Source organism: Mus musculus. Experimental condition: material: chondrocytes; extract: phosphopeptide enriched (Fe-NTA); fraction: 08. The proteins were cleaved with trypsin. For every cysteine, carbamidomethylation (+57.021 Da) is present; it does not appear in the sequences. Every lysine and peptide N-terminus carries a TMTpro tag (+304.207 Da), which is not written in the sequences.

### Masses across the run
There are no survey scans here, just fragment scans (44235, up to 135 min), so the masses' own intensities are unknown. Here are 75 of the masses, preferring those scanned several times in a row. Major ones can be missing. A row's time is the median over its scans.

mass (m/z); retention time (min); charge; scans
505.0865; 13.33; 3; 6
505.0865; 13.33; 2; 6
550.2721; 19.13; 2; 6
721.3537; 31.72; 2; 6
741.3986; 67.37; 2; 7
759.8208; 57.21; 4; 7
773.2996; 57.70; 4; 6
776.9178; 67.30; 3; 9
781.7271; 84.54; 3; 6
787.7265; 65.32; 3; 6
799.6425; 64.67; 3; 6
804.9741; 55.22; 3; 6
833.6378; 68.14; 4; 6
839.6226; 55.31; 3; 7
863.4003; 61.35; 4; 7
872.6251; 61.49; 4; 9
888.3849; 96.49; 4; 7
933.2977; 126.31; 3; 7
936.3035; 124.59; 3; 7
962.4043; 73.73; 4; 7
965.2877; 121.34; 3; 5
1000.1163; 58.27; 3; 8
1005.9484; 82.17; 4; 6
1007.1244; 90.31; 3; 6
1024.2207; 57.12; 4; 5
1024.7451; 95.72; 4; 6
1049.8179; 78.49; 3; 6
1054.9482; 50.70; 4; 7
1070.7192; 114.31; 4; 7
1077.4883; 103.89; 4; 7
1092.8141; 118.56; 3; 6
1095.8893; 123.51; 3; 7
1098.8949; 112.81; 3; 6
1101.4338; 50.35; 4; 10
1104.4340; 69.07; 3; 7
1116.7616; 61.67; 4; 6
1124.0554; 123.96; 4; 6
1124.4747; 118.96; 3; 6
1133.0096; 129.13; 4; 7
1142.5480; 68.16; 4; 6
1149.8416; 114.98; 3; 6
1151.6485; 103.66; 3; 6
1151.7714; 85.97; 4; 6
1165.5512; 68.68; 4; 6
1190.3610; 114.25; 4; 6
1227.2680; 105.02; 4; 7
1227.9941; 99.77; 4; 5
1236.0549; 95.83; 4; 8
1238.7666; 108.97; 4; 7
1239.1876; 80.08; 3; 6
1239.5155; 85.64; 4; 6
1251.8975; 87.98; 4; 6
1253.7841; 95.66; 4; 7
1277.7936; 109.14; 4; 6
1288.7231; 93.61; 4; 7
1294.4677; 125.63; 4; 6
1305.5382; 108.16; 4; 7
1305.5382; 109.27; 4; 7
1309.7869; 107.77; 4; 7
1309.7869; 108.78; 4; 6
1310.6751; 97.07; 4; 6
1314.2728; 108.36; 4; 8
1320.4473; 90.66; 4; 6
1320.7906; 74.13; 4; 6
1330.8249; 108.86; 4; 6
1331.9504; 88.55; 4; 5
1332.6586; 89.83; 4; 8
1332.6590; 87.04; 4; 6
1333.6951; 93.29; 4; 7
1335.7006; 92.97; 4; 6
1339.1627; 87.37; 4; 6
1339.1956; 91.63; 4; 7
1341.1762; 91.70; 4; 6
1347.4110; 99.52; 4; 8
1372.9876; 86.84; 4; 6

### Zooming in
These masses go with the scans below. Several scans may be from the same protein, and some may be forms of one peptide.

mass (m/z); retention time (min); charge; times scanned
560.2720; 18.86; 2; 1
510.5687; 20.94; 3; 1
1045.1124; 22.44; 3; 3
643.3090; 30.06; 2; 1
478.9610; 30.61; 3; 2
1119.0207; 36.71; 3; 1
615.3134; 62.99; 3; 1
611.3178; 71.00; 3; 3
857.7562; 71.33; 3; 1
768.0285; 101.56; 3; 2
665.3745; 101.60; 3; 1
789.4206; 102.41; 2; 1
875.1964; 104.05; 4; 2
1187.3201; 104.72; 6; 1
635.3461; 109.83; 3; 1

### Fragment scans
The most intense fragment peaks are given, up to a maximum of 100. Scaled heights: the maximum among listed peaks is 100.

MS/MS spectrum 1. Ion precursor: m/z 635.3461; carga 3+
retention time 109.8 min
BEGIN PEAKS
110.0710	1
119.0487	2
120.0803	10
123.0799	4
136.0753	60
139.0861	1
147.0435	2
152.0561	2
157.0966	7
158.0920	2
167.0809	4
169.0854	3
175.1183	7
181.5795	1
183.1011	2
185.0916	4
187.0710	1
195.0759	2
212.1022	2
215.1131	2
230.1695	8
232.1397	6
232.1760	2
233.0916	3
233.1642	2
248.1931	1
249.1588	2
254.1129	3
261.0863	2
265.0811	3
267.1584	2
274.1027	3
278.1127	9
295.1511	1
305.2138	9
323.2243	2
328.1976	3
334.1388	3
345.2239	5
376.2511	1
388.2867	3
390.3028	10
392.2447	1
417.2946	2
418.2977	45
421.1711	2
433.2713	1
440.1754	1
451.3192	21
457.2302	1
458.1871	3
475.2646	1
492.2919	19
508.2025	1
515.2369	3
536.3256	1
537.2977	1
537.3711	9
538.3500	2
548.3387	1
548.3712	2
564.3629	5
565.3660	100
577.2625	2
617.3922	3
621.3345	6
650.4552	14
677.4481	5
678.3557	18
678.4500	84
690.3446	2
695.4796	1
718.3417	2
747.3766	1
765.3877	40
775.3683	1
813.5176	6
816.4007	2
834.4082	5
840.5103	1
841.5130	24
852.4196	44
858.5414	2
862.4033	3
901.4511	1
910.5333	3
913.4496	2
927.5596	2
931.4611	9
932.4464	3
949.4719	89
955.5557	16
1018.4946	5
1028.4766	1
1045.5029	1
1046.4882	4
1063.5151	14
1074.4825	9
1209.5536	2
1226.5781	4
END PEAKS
Fragment ions: 175.1183: y1, 232.1397: y2, 345.2239: y3, 492.2919: y4, 621.3345: y5, 678.3557: y6, 765.3877: y7, 852.4196: y8, 949.4719: y9, 1063.5151: y10, 1226.5781: y11, 418.2977: b1, 565.3660: b2, 678.4500: b3, 841.5130: b4, 955.5557: b5, 158.0920: y1-NH3, 215.1131: y2-NH3, 328.1976: y3-NH3, 475.2646: y4-NH3, 747.3766: y7-H2O, 834.4082: y8-H2O, 931.4611: y9-H2O, 932.4464: y9-NH3, 1045.5029: y10-H2O, 1046.4882: y10-NH3, 1209.5536: y11-NH3, 390.3028: a1, 537.3711: a2, 650.4552: a3, 813.5176: a4, 927.5596: a5, 157.0966: PS-CO internal, 167.0809: PS-H2O internal, 185.0916: PS internal, 187.0710: GE internal, 212.1022: NP internal, 274.1027: SGE internal, 278.1127: YN internal, 334.1388: GEF internal, 421.1711: SGEF internal, 458.1871: PSSGE internal, 120.0803: imm. F, 136.0753: imm. Y, 305.2138: tag ion
Hits:
#1 LFIYNPSSGEFLGR 99%
Source protein: Sodium/potassium-transporting ATPase subunit beta-3 (Atp1b3, P97370)

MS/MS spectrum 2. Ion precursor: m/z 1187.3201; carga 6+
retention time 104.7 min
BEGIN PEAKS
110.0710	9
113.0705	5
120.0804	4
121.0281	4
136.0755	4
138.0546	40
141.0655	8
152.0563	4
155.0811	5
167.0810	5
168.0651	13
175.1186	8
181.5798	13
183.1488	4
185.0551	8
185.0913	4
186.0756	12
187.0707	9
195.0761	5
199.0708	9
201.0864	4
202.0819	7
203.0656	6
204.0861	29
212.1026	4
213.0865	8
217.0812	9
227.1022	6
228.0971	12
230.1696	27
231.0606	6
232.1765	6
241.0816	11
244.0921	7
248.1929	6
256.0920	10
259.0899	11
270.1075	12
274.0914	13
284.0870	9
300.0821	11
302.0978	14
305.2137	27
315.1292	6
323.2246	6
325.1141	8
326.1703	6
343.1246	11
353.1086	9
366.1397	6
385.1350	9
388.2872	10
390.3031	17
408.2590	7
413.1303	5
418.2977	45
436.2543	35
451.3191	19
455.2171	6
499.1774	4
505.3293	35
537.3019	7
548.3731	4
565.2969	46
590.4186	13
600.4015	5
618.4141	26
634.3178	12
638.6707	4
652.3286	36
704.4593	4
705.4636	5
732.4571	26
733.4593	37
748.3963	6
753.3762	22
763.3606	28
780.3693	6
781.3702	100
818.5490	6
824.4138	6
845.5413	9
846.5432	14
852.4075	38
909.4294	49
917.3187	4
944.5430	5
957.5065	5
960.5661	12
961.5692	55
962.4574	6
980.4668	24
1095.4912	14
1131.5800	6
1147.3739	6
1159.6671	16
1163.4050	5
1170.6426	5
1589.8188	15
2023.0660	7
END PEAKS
Fragment ions: none made
Hits: none found

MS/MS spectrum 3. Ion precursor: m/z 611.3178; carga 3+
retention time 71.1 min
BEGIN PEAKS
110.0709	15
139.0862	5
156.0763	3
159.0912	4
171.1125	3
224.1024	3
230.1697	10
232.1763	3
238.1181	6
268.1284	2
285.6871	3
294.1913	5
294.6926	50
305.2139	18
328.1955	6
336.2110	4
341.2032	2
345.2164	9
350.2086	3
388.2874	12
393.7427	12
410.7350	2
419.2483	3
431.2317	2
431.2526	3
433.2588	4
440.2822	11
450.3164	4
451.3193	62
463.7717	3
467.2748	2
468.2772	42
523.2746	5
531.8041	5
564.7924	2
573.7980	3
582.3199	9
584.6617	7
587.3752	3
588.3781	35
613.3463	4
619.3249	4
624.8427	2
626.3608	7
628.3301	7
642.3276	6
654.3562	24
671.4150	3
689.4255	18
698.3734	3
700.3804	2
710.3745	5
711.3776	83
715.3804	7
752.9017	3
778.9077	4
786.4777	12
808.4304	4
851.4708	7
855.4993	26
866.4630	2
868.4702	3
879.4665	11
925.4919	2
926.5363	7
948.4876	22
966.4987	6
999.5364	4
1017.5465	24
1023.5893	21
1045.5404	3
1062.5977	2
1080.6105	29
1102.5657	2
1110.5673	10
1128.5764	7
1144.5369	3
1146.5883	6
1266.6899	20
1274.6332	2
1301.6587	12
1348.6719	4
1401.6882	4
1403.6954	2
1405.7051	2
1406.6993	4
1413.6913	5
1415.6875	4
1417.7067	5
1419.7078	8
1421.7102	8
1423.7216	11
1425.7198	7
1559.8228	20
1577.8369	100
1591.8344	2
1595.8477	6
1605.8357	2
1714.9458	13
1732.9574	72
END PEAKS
Fragment ions: 451.3193: y1, 588.3781: y2, 294.6926: y2^2, 689.4255: y3, 345.2164: y3^2, 786.4777: y4, 393.7427: y4^2, 468.2772: b1, 654.3562: b2, 711.3776: b3, 808.4304: b4, 879.4665: b5, 671.4150: y3-H2O, 336.2110: y3-H2O^2, 855.4993: y5-H3PO4, 926.5363: y6-H3PO4, 463.7717: y6-H3PO4^2, 1023.5893: y7-H3PO4, 1080.6105: y8-H3PO4, 1266.6899: y9-H3PO4, 948.4876: b6-H3PO4, 1045.5404: b7-H3PO4, 1146.5883: b8-H3PO4, 642.3276: b9-H3PO4^2, 440.2822: a1, 626.3608: a2, 851.4708: a5, 110.0709: imm. H, 159.0912: imm. W, 305.2139: tag ion
Hits:
#1 YWGPAS[Phospho]PTHK 99%
Source protein: Epidermal growth factor receptor kinase substrate 8-like protein 2 (Eps8l2, Q99K30)

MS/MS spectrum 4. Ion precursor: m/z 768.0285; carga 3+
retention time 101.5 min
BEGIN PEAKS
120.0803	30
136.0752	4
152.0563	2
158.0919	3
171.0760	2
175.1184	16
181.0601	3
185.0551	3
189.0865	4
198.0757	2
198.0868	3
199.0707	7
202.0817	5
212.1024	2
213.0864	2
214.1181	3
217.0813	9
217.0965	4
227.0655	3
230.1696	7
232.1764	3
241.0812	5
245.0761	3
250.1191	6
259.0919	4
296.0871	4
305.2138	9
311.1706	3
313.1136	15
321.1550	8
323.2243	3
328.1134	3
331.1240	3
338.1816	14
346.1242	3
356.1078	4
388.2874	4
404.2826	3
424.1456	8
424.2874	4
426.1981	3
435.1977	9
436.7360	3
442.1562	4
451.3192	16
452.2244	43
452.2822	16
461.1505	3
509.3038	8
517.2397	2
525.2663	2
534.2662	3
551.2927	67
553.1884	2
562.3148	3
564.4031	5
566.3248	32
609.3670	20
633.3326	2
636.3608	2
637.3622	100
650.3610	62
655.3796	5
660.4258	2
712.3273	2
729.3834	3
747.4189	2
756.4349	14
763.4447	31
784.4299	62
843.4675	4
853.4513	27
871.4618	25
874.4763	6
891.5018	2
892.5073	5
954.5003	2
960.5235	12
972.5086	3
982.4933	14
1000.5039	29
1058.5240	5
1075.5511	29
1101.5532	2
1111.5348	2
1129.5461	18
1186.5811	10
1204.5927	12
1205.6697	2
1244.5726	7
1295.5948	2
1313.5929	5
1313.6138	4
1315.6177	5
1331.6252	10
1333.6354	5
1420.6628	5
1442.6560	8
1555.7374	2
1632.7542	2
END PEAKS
Fragment ions: 175.1184: y1, 338.1816: y2, 452.2244: y3, 551.2927: y4, 650.3610: y5, 763.4447: y6, 891.5018: y7, 452.2822: b1, 509.3038: b2, 566.3248: b3, 637.3622: b4, 784.4299: b5, 871.4618: b6, 1000.5039: b7, 1129.5461: b8, 1244.5726: b9, 158.0919: y1-NH3, 321.1550: y2-NH3, 435.1977: y3-NH3, 534.2662: y4-NH3, 633.3326: y5-NH3, 874.4763: y7-NH3, 960.5235: y8-H3PO4, 1075.5511: y9-H3PO4, 1204.5927: y10-H3PO4, 1333.6354: y11-H3PO4, 1420.6628: y12-H3PO4, 853.4513: b6-H2O, 982.4933: b7-H2O, 1111.5348: b8-H2O, 1313.5929: b10-H3PO4, 424.2874: a1, 609.3670: a4, 756.4349: a5, 843.4675: a6, 972.5086: a7, 1101.5532: a8, 189.0865: SE-CO internal, 199.0707: SE-H2O internal, 214.1181: VN internal, 217.0813: SE internal, 227.0655: ED-H2O internal, 241.0812: EE-H2O internal, 245.0761: ED internal, 259.0919: EE internal, 328.1134: SEE-H2O internal, 346.1242: SEE internal, 461.1505: SEED internal, 120.0803: imm. F, 136.0752: imm. Y, 305.2138: tag ion
Hits:
#1 FGGAFSEEDS[Phospho]QLVVNYR 99%
Source protein: Tyrosine-protein kinase Mer (Mertk, Q60805)

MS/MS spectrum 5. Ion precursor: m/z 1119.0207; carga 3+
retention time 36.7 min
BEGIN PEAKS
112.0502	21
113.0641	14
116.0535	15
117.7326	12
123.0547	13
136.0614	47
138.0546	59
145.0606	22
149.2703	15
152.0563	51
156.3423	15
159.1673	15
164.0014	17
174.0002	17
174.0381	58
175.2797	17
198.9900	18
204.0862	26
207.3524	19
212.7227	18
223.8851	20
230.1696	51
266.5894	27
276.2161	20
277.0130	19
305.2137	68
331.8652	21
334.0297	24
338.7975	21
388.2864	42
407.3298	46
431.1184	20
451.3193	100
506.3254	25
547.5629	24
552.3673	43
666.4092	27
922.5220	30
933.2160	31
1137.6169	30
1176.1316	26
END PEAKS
Fragment ions: none made
Hits: unidentified

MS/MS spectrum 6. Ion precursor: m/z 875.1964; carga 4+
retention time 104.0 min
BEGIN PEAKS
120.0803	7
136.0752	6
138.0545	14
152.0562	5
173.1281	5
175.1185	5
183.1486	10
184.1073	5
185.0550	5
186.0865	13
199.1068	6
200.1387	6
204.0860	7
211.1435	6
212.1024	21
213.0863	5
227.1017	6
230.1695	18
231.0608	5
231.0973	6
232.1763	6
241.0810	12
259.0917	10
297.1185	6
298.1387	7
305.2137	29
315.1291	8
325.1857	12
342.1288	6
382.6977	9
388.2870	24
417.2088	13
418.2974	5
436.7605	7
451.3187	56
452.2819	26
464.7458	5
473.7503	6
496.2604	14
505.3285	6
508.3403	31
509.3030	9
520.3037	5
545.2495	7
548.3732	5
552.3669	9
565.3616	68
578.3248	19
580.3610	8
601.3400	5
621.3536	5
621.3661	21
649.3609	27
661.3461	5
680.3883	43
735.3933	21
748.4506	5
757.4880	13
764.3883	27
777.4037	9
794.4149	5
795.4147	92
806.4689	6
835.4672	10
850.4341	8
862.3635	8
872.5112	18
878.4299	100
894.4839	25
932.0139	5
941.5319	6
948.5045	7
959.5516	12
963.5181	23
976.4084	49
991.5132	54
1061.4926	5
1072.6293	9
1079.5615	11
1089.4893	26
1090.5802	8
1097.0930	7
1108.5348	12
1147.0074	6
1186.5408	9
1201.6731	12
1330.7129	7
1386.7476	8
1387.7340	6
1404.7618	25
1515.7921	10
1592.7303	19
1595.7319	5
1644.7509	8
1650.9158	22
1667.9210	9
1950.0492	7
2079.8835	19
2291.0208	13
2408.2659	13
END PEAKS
Fragment ions: 451.3187: y1, 508.3403: y2, 565.3616: y3, 680.3883: y4, 795.4147: y5, 894.4839: y6, 1079.5615: y8, 452.2819: b1, 509.3030: b2, 862.3635: b5, 976.4084: b6, 1089.4893: b7, 1186.5408: b8, 777.4037: y5-H2O, 1090.5802: y15-H2O^2, 578.3248: b3-H3PO4, 649.3609: b4-H3PO4, 764.3883: b5-H3PO4, 878.4299: b6-H3PO4, 991.5132: b7-H3PO4, 932.0139: b12-H3PO4^2, 1950.0492: b13-H3PO4, 1061.4926: a7, 183.1486: IP-CO internal, 184.1073: PN-CO internal, 186.0865: GQ internal, 211.1435: IP internal, 212.1024: PN internal, 231.0608: DD internal, 231.0973: EE-CO internal, 241.0810: EE-H2O internal, 259.0917: EE internal, 297.1185: EGQ-H2O internal, 315.1291: EGQ internal, 325.1857: NIP internal, 748.4506: LKDS internal, 757.4880: PNLK internal, 872.5112: PNLKD internal, 959.5516: PNLKDS internal, 120.0803: imm. F, 305.2137: tag ion
Hits:
#1 FGS[Phospho]ADNIPNLKDSLEEGQVDDGGK 99%
Source protein: Transmembrane and coiled-coil domains protein 1 (Tmcc1, Q69ZZ6)

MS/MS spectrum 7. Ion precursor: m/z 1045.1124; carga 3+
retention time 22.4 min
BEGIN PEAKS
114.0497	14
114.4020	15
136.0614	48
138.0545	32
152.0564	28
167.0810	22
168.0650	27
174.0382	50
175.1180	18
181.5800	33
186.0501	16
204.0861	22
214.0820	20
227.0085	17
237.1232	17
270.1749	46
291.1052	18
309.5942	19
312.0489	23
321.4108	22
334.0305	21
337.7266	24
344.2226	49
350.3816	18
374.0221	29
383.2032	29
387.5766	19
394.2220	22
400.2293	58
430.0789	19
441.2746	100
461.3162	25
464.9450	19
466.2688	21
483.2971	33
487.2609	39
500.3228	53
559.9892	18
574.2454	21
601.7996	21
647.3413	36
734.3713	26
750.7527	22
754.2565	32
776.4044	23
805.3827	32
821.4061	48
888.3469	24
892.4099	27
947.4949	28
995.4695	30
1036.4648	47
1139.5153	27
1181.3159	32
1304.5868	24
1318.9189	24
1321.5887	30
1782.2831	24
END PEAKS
Fragment ions: none made
Hits: no peptide assigned

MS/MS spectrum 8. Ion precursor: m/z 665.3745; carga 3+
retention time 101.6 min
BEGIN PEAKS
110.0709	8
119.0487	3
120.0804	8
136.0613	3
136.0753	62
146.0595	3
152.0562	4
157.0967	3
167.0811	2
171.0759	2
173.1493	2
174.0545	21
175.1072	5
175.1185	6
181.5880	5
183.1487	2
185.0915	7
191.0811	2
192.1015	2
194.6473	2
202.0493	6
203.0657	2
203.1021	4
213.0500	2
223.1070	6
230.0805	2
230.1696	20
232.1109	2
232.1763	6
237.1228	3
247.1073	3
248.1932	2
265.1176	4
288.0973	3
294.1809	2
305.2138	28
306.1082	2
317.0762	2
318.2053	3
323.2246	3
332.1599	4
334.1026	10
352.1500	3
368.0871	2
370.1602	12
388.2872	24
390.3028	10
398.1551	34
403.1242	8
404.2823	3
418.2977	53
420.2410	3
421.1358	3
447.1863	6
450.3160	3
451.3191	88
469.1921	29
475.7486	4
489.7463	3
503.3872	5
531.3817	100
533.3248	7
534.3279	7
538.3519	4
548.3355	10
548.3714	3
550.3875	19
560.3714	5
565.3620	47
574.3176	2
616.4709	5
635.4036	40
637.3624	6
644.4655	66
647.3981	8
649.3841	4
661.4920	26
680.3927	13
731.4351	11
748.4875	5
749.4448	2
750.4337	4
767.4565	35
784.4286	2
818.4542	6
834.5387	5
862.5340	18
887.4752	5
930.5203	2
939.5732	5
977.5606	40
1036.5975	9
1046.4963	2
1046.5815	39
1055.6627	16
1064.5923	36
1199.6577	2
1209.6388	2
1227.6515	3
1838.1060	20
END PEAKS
Fragment ions: 451.3191: y1, 565.3620: y2, 767.4565: y4, 930.5203: y5, 418.2977: b1, 531.3817: b2, 644.4655: b3, 862.5340: b4, 977.5606: b5, 1064.5923: b6, 1227.6515: b7, 548.3355: y2-NH3, 649.3841: y3-NH3, 749.4448: y4-H2O, 750.4337: y4-NH3, 1046.5815: b6-H2O, 1209.6388: b7-H2O, 390.3028: a1, 503.3872: a2, 616.4709: a3, 834.5387: a4, 1036.5975: a6, 1199.6577: a7, 175.1072: TT-CO internal, 185.0915: TT-H2O internal, 203.0657: DS internal, 203.1021: TT internal, 237.1228: YT-CO internal, 247.1073: YT-H2O internal, 265.1176: YT internal, 306.1082: W[Dioxidation]D-CO internal, 332.1599: IW[Dioxidation] internal, 334.1026: W[Dioxidation]D internal, 352.1500: SYT internal, 403.1242: W[Dioxidation]DS-H2O internal, 421.1358: W[Dioxidation]DS internal, 447.1863: IW[Dioxidation]D internal, 136.0753: imm. Y, 305.2138: tag ion
Hits:
#1 LIIW[Dioxidation]DSYTTNK 90%
Source protein: Guanine nucleotide-binding protein G(I)/G(S)/G(T) subunit beta-2 (Gnb2, P62880) (or a close relative)

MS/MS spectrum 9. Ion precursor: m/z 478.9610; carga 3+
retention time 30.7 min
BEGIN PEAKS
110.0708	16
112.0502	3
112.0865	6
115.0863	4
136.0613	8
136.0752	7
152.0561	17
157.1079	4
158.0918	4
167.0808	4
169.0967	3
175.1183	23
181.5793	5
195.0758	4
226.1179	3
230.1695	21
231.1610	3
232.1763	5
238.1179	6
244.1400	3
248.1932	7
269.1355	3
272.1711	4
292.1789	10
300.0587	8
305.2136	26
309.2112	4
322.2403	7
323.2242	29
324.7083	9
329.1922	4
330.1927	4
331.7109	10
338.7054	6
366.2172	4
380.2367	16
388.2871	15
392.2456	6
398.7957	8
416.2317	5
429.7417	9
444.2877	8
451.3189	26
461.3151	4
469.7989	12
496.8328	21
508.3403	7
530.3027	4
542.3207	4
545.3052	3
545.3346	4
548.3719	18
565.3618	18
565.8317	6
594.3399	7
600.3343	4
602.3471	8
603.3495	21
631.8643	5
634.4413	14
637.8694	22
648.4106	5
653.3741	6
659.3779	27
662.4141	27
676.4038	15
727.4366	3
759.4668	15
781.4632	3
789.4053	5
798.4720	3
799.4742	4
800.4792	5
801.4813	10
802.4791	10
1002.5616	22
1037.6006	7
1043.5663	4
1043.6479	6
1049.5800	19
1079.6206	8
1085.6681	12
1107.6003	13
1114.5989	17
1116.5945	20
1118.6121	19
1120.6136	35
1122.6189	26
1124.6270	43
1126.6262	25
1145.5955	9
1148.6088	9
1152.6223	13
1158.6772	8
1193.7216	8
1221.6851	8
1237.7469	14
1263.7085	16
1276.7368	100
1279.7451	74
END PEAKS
Fragment ions: 451.3189: y1, 508.3403: y2, 565.3618: y3, 662.4141: y4, 331.7109: y4^2, 759.4668: y5, 380.2367: y5^2, 461.3151: b1, 231.1610: b1^2, 676.4038: b3, 338.7054: b3^2, 545.3346: b2-NH3, 659.3779: b3-NH3, 330.1927: b3-NH3^2, 648.4106: a3, 112.0865: imm. R-NH3, 305.2136: tag ion
Hits:
#1 RTNPPGGK 99%
Source protein: Jupiter microtubule associated homolog 2 (Jpt2, Q6PGH2)

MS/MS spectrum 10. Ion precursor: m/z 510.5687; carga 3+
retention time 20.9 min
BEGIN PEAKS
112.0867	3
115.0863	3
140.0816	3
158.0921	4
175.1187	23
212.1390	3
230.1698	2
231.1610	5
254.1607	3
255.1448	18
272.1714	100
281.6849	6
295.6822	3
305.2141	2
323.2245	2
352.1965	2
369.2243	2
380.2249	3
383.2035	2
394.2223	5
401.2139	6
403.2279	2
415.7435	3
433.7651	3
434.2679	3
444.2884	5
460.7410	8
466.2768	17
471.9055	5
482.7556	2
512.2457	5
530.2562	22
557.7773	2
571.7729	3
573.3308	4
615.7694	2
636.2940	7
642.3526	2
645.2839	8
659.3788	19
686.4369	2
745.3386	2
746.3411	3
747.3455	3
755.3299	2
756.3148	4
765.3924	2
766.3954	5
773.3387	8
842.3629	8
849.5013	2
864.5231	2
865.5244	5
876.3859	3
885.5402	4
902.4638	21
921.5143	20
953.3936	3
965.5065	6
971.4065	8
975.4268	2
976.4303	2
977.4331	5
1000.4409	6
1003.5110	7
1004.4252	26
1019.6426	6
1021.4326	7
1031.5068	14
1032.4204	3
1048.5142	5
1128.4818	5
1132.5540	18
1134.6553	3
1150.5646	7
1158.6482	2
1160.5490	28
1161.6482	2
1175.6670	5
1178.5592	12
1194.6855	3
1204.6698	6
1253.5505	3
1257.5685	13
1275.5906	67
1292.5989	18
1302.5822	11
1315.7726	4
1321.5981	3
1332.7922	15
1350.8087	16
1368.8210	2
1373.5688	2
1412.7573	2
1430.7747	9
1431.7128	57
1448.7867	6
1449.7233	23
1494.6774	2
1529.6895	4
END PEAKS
Fragment ions: 175.1187: y1, 272.1714: y2, 401.2139: y3, 530.2562: y4, 645.2839: y5, 773.3387: y6, 231.1610: b1^2, 295.6822: b2^2, 1000.4409: b5, 158.0921: y1-NH3, 254.1607: y2-H2O, 255.1448: y2-NH3, 383.2035: y3-H2O, 512.2457: y4-H2O, 755.3299: y6-H2O, 756.3148: y6-NH3, 842.3629: y7-H3PO4, 971.4065: y8-H3PO4, 573.3308: b2-NH3, 659.3788: b3-H3PO4, 394.2223: b4-H3PO4^2, 902.4638: b5-H3PO4, 1031.5068: b6-H3PO4, 1160.5490: b7-H3PO4, 1529.6895: precursor, 112.0867: imm. R-NH3, 305.2141: tag ion
Hits:
#1 RES[Phospho]QDEEPR 99%
Source protein: Epidermal growth factor receptor kinase substrate 8-like protein 2 (Eps8l2, Q99K30)

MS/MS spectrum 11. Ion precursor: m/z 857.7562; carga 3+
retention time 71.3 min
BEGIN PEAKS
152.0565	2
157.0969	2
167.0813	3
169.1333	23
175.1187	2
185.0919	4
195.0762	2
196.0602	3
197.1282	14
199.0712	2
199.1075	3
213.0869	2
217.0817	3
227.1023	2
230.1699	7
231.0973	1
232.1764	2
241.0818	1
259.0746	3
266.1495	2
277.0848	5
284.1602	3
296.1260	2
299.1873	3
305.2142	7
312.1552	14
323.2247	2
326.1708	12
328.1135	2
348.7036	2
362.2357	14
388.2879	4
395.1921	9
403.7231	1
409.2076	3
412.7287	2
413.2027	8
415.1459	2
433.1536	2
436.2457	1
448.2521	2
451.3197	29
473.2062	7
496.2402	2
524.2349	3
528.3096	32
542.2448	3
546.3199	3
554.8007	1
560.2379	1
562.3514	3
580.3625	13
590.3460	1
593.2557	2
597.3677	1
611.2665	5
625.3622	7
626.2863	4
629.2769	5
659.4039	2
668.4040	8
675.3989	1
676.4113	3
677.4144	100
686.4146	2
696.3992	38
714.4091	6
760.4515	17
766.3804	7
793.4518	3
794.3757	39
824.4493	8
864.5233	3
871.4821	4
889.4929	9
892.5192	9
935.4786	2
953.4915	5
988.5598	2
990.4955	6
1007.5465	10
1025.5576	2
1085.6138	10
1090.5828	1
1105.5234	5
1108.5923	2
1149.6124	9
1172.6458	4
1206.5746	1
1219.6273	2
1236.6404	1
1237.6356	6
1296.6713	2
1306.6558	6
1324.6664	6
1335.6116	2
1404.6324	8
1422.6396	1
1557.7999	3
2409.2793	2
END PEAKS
Fragment ions: 451.3197: y1, 580.3625: y2, 677.4144: y3, 824.4493: y4, 412.7287: y4^2, 953.4915: y5, 1149.6124: y7, 1236.6404: y8, 362.2357: b1, 626.2863: b3, 794.3757: b5, 990.4955: b7, 1105.5234: b8, 1206.5746: b9, 1335.6116: b10, 1422.6396: b11, 562.3514: y2-H2O, 659.4039: y3-H2O, 760.4515: y4-CH4SO, 403.7231: y4-H2O^2, 889.4929: y5-CH4SO, 935.4786: y5-H2O, 988.5598: y6-CH4SO, 1085.6138: y7-CH4SO, 1172.6458: y8-CH4SO, 1219.6273: y8-NH3, 528.3096: b3-H3PO4, 625.3622: b4-H3PO4, 696.3992: b5-H3PO4, 793.4518: b6-H3PO4, 892.5192: b7-H3PO4, 1007.5465: b8-H3PO4, 1108.5923: b9-H3PO4, 1237.6356: b10-H3PO4, 1324.6664: b11-H3PO4, 1404.6324: b11-H2O, 766.3804: a5, 157.0969: SP-CO internal, 167.0813: SP-H2O internal, 169.1333: PV-CO internal, 185.0919: SP internal, 197.1282: PV internal, 199.0712: DT-H2O internal, 199.1075: PE-CO internal, 213.0869: TE-H2O internal, 217.0817: DT internal, 227.1023: PE internal, 231.0973: TE internal, 259.0746: EM[Oxidation]-H2O internal, 266.1495: PAP internal, 277.0848: EM[Oxidation] internal, 284.1602: SPV internal, 312.1552: PVD internal, 326.1708: PVE internal, 413.2027: PVDT internal, 433.1536: DTES internal, 473.2062: PVEM[Oxidation] internal, 542.2448: PVDTE internal, 629.2769: PVDTES internal, 305.2142: tag ion
Hits:
#1 GPS[Phospho]PAPVDTESPVEM[Oxidation]PEK 99%
Source protein: Telomere length regulation protein TEL2 homolog (Telo2, Q9DC40)

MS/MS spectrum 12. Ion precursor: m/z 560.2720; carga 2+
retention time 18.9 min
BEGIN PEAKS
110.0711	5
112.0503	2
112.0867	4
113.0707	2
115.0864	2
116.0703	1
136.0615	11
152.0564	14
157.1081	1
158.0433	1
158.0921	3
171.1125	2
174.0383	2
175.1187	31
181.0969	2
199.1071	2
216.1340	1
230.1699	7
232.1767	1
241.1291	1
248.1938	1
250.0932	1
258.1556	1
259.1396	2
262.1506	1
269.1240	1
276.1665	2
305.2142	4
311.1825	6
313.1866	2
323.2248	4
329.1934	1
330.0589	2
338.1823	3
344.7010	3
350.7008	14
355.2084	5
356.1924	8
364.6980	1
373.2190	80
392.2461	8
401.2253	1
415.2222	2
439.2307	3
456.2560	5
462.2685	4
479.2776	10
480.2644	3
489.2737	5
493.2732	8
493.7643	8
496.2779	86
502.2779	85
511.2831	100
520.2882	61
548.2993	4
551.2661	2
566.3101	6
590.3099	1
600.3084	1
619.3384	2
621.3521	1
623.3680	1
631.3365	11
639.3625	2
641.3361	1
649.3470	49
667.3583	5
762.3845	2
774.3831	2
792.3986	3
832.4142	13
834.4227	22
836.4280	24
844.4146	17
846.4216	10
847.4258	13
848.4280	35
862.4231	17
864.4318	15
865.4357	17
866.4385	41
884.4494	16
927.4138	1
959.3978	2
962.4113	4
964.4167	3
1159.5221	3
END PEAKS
Fragment ions: 175.1187: y1, 276.1665: y2, 373.2190: y3, 392.2461: b1, 479.2776: b2, 566.3101: b3, 157.1081: y1-H2O, 158.0921: y1-NH3, 258.1556: y2-H2O, 259.1396: y2-NH3, 355.2084: y3-H2O, 356.1924: y3-NH3, 456.2560: y4-H3PO4, 548.2993: b3-H2O, 649.3470: b4-H3PO4, 927.4138: b6-H2O, 511.2831: precursor-H3PO4^2, 551.2661: precursor-H2O^2, 112.0867: imm. R-NH3, 305.2142: tag ion
Hits:
#1 SSST[Phospho]PTR 99%
Source protein: ATPase family AAA domain-containing protein 5 (Atad5, Q4QY64) (or a close relative)

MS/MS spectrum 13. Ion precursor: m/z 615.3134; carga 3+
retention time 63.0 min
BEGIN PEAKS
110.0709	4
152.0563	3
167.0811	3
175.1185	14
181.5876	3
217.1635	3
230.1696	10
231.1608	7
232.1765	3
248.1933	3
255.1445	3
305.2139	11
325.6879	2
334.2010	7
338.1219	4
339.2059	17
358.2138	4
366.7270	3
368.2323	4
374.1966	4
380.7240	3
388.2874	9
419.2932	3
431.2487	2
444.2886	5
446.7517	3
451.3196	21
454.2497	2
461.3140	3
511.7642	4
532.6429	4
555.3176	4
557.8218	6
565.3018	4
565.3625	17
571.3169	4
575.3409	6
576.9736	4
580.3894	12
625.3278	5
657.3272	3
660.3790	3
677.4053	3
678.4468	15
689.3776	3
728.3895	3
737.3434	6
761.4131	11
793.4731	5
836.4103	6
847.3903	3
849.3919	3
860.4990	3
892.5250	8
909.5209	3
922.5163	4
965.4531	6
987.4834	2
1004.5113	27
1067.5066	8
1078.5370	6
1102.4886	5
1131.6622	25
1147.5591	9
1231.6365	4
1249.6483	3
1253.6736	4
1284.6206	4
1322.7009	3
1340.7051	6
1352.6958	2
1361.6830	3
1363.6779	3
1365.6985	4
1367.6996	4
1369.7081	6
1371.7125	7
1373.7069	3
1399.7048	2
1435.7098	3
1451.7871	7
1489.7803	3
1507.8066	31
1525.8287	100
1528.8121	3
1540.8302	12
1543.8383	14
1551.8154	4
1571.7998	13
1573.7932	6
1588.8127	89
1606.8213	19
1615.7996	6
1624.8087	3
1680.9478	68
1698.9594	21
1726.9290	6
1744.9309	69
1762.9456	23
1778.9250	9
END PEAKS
Fragment ions: 451.3196: y1, 565.3625: y2, 678.4468: y3, 793.4731: y4, 922.5163: y5, 461.3140: b1, 231.1608: b1^2, 677.4053: b3-H3PO4, 339.2059: b3-H3PO4^2, 1102.4886: b6-CH4SO, 580.3894: a2, 305.2139: tag ion
Hits:
#1 RFS[Phospho]M[Oxidation]EDLNK 90%
Source protein: Cyclin-dependent kinase 18 (Cdk18, Q04899)

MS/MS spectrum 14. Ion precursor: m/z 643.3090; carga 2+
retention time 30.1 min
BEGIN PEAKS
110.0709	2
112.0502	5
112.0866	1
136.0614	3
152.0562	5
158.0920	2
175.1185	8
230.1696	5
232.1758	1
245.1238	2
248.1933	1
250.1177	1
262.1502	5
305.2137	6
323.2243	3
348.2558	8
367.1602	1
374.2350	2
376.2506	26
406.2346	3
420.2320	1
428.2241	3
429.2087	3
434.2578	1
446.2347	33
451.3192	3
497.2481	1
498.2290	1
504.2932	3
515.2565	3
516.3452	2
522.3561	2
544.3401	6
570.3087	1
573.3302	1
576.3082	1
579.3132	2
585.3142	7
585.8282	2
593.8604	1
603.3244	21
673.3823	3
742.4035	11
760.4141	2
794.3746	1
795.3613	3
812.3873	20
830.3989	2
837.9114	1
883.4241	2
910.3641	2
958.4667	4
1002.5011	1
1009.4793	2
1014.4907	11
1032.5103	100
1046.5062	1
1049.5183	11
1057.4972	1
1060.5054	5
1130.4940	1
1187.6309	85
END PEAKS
Fragment ions: 175.1185: y1, 262.1502: y2, 446.2347: y4, 910.3641: y8, 376.2506: b1, 544.3401: b3, 673.3823: b4, 158.0920: y1-NH3, 245.1238: y2-NH3, 428.2241: y4-H2O, 429.2087: y4-NH3, 515.2565: y5-H3PO4, 812.3873: y8-H3PO4, 742.4035: b5-H3PO4, 348.2558: a1, 516.3452: a3, 112.0866: imm. R-NH3, 305.2137: tag ion
Hits:
#1 APAES[Phospho]PSSR 99%
Source protein: DNA polymerase delta subunit 3 (Pold3, Q9EQ28)

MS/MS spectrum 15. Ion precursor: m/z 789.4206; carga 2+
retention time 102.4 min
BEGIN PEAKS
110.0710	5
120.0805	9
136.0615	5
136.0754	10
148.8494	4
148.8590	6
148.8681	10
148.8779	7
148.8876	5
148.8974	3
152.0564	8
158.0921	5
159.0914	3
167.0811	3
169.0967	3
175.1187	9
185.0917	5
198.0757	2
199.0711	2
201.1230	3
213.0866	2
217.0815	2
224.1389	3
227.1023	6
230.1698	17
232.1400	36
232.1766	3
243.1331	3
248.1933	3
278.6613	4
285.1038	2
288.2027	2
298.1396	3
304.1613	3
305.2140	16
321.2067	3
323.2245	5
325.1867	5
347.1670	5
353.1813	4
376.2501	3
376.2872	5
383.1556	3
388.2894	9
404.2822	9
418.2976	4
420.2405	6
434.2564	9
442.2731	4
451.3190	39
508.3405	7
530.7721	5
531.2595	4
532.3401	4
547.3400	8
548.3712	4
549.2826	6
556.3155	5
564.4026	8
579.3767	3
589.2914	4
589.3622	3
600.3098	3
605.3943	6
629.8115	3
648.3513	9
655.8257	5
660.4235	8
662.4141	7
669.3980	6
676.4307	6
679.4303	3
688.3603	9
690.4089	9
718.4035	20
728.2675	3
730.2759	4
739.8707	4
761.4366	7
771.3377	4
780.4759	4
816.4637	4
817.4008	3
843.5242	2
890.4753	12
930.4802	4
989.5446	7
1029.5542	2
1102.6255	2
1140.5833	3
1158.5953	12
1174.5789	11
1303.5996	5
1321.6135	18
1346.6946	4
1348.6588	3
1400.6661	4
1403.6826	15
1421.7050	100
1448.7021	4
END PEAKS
Fragment ions: 175.1187: y1, 232.1400: y2, 347.1670: y3, 589.2914: y5, 688.3603: y6, 817.4008: y7, 930.4802: y8, 1029.5542: y9, 1158.5953: y10, 420.2405: b1, 549.2826: b2, 648.3513: b3, 761.4366: b4, 890.4753: b5, 989.5446: b6, 1102.6255: b7, 1346.6946: b9, 158.0921: y1-NH3, 1140.5833: y10-H2O, 305.2140: tag ion
Hits:
#1 DEVLEVLEDGR 99%
Source protein: Epidermal growth factor receptor kinase substrate 8-like protein 2 (Eps8l2, Q99K30)

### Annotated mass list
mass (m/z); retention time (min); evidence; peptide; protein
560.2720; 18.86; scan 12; SSST[Phospho]PTR; Atad5 (or a close relative)
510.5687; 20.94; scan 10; RES[Phospho]QDEEPR; Eps8l2
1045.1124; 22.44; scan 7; unassigned; -
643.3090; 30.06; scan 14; APAES[Phospho]PSSR; Pold3
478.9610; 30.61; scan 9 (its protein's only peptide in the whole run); RTNPPGGK; Jpt2 (rests on one peptide)
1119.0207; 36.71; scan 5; unassigned; -
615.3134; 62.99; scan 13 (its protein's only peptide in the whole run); RFS[Phospho]M[Oxidation]EDLNK; Cdk18 (rests on one peptide)
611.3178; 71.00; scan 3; YWGPAS[Phospho]PTHK; Eps8l2
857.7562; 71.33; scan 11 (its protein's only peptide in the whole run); GPS[Phospho]PAPVDTESPVEM[Oxidation]PEK; Telo2 (rests on one peptide)
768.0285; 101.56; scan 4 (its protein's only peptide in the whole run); FGGAFSEEDS[Phospho]QLVVNYR; Mertk (rests on one peptide)
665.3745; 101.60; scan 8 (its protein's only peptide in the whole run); LIIW[Dioxidation]DSYTTNK; Gnb2 (or a close relative) (rests on one peptide)
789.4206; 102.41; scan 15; DEVLEVLEDGR; Eps8l2
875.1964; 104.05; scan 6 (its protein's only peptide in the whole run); FGS[Phospho]ADNIPNLKDSLEEGQVDDGGK; Tmcc1 (rests on one peptide)
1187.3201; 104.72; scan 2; unassigned; -
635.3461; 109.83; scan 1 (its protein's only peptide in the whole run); LFIYNPSSGEFLGR; Atp1b3 (rests on one peptide)

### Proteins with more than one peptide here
- Scans 3, 10 and 15: 3 peptides of Epidermal growth factor receptor kinase substrate 8-like protein 2 (Eps8l2, Q99K30). These scans cover residues 240-248, 519-529 and 568-577 of its 729 residues.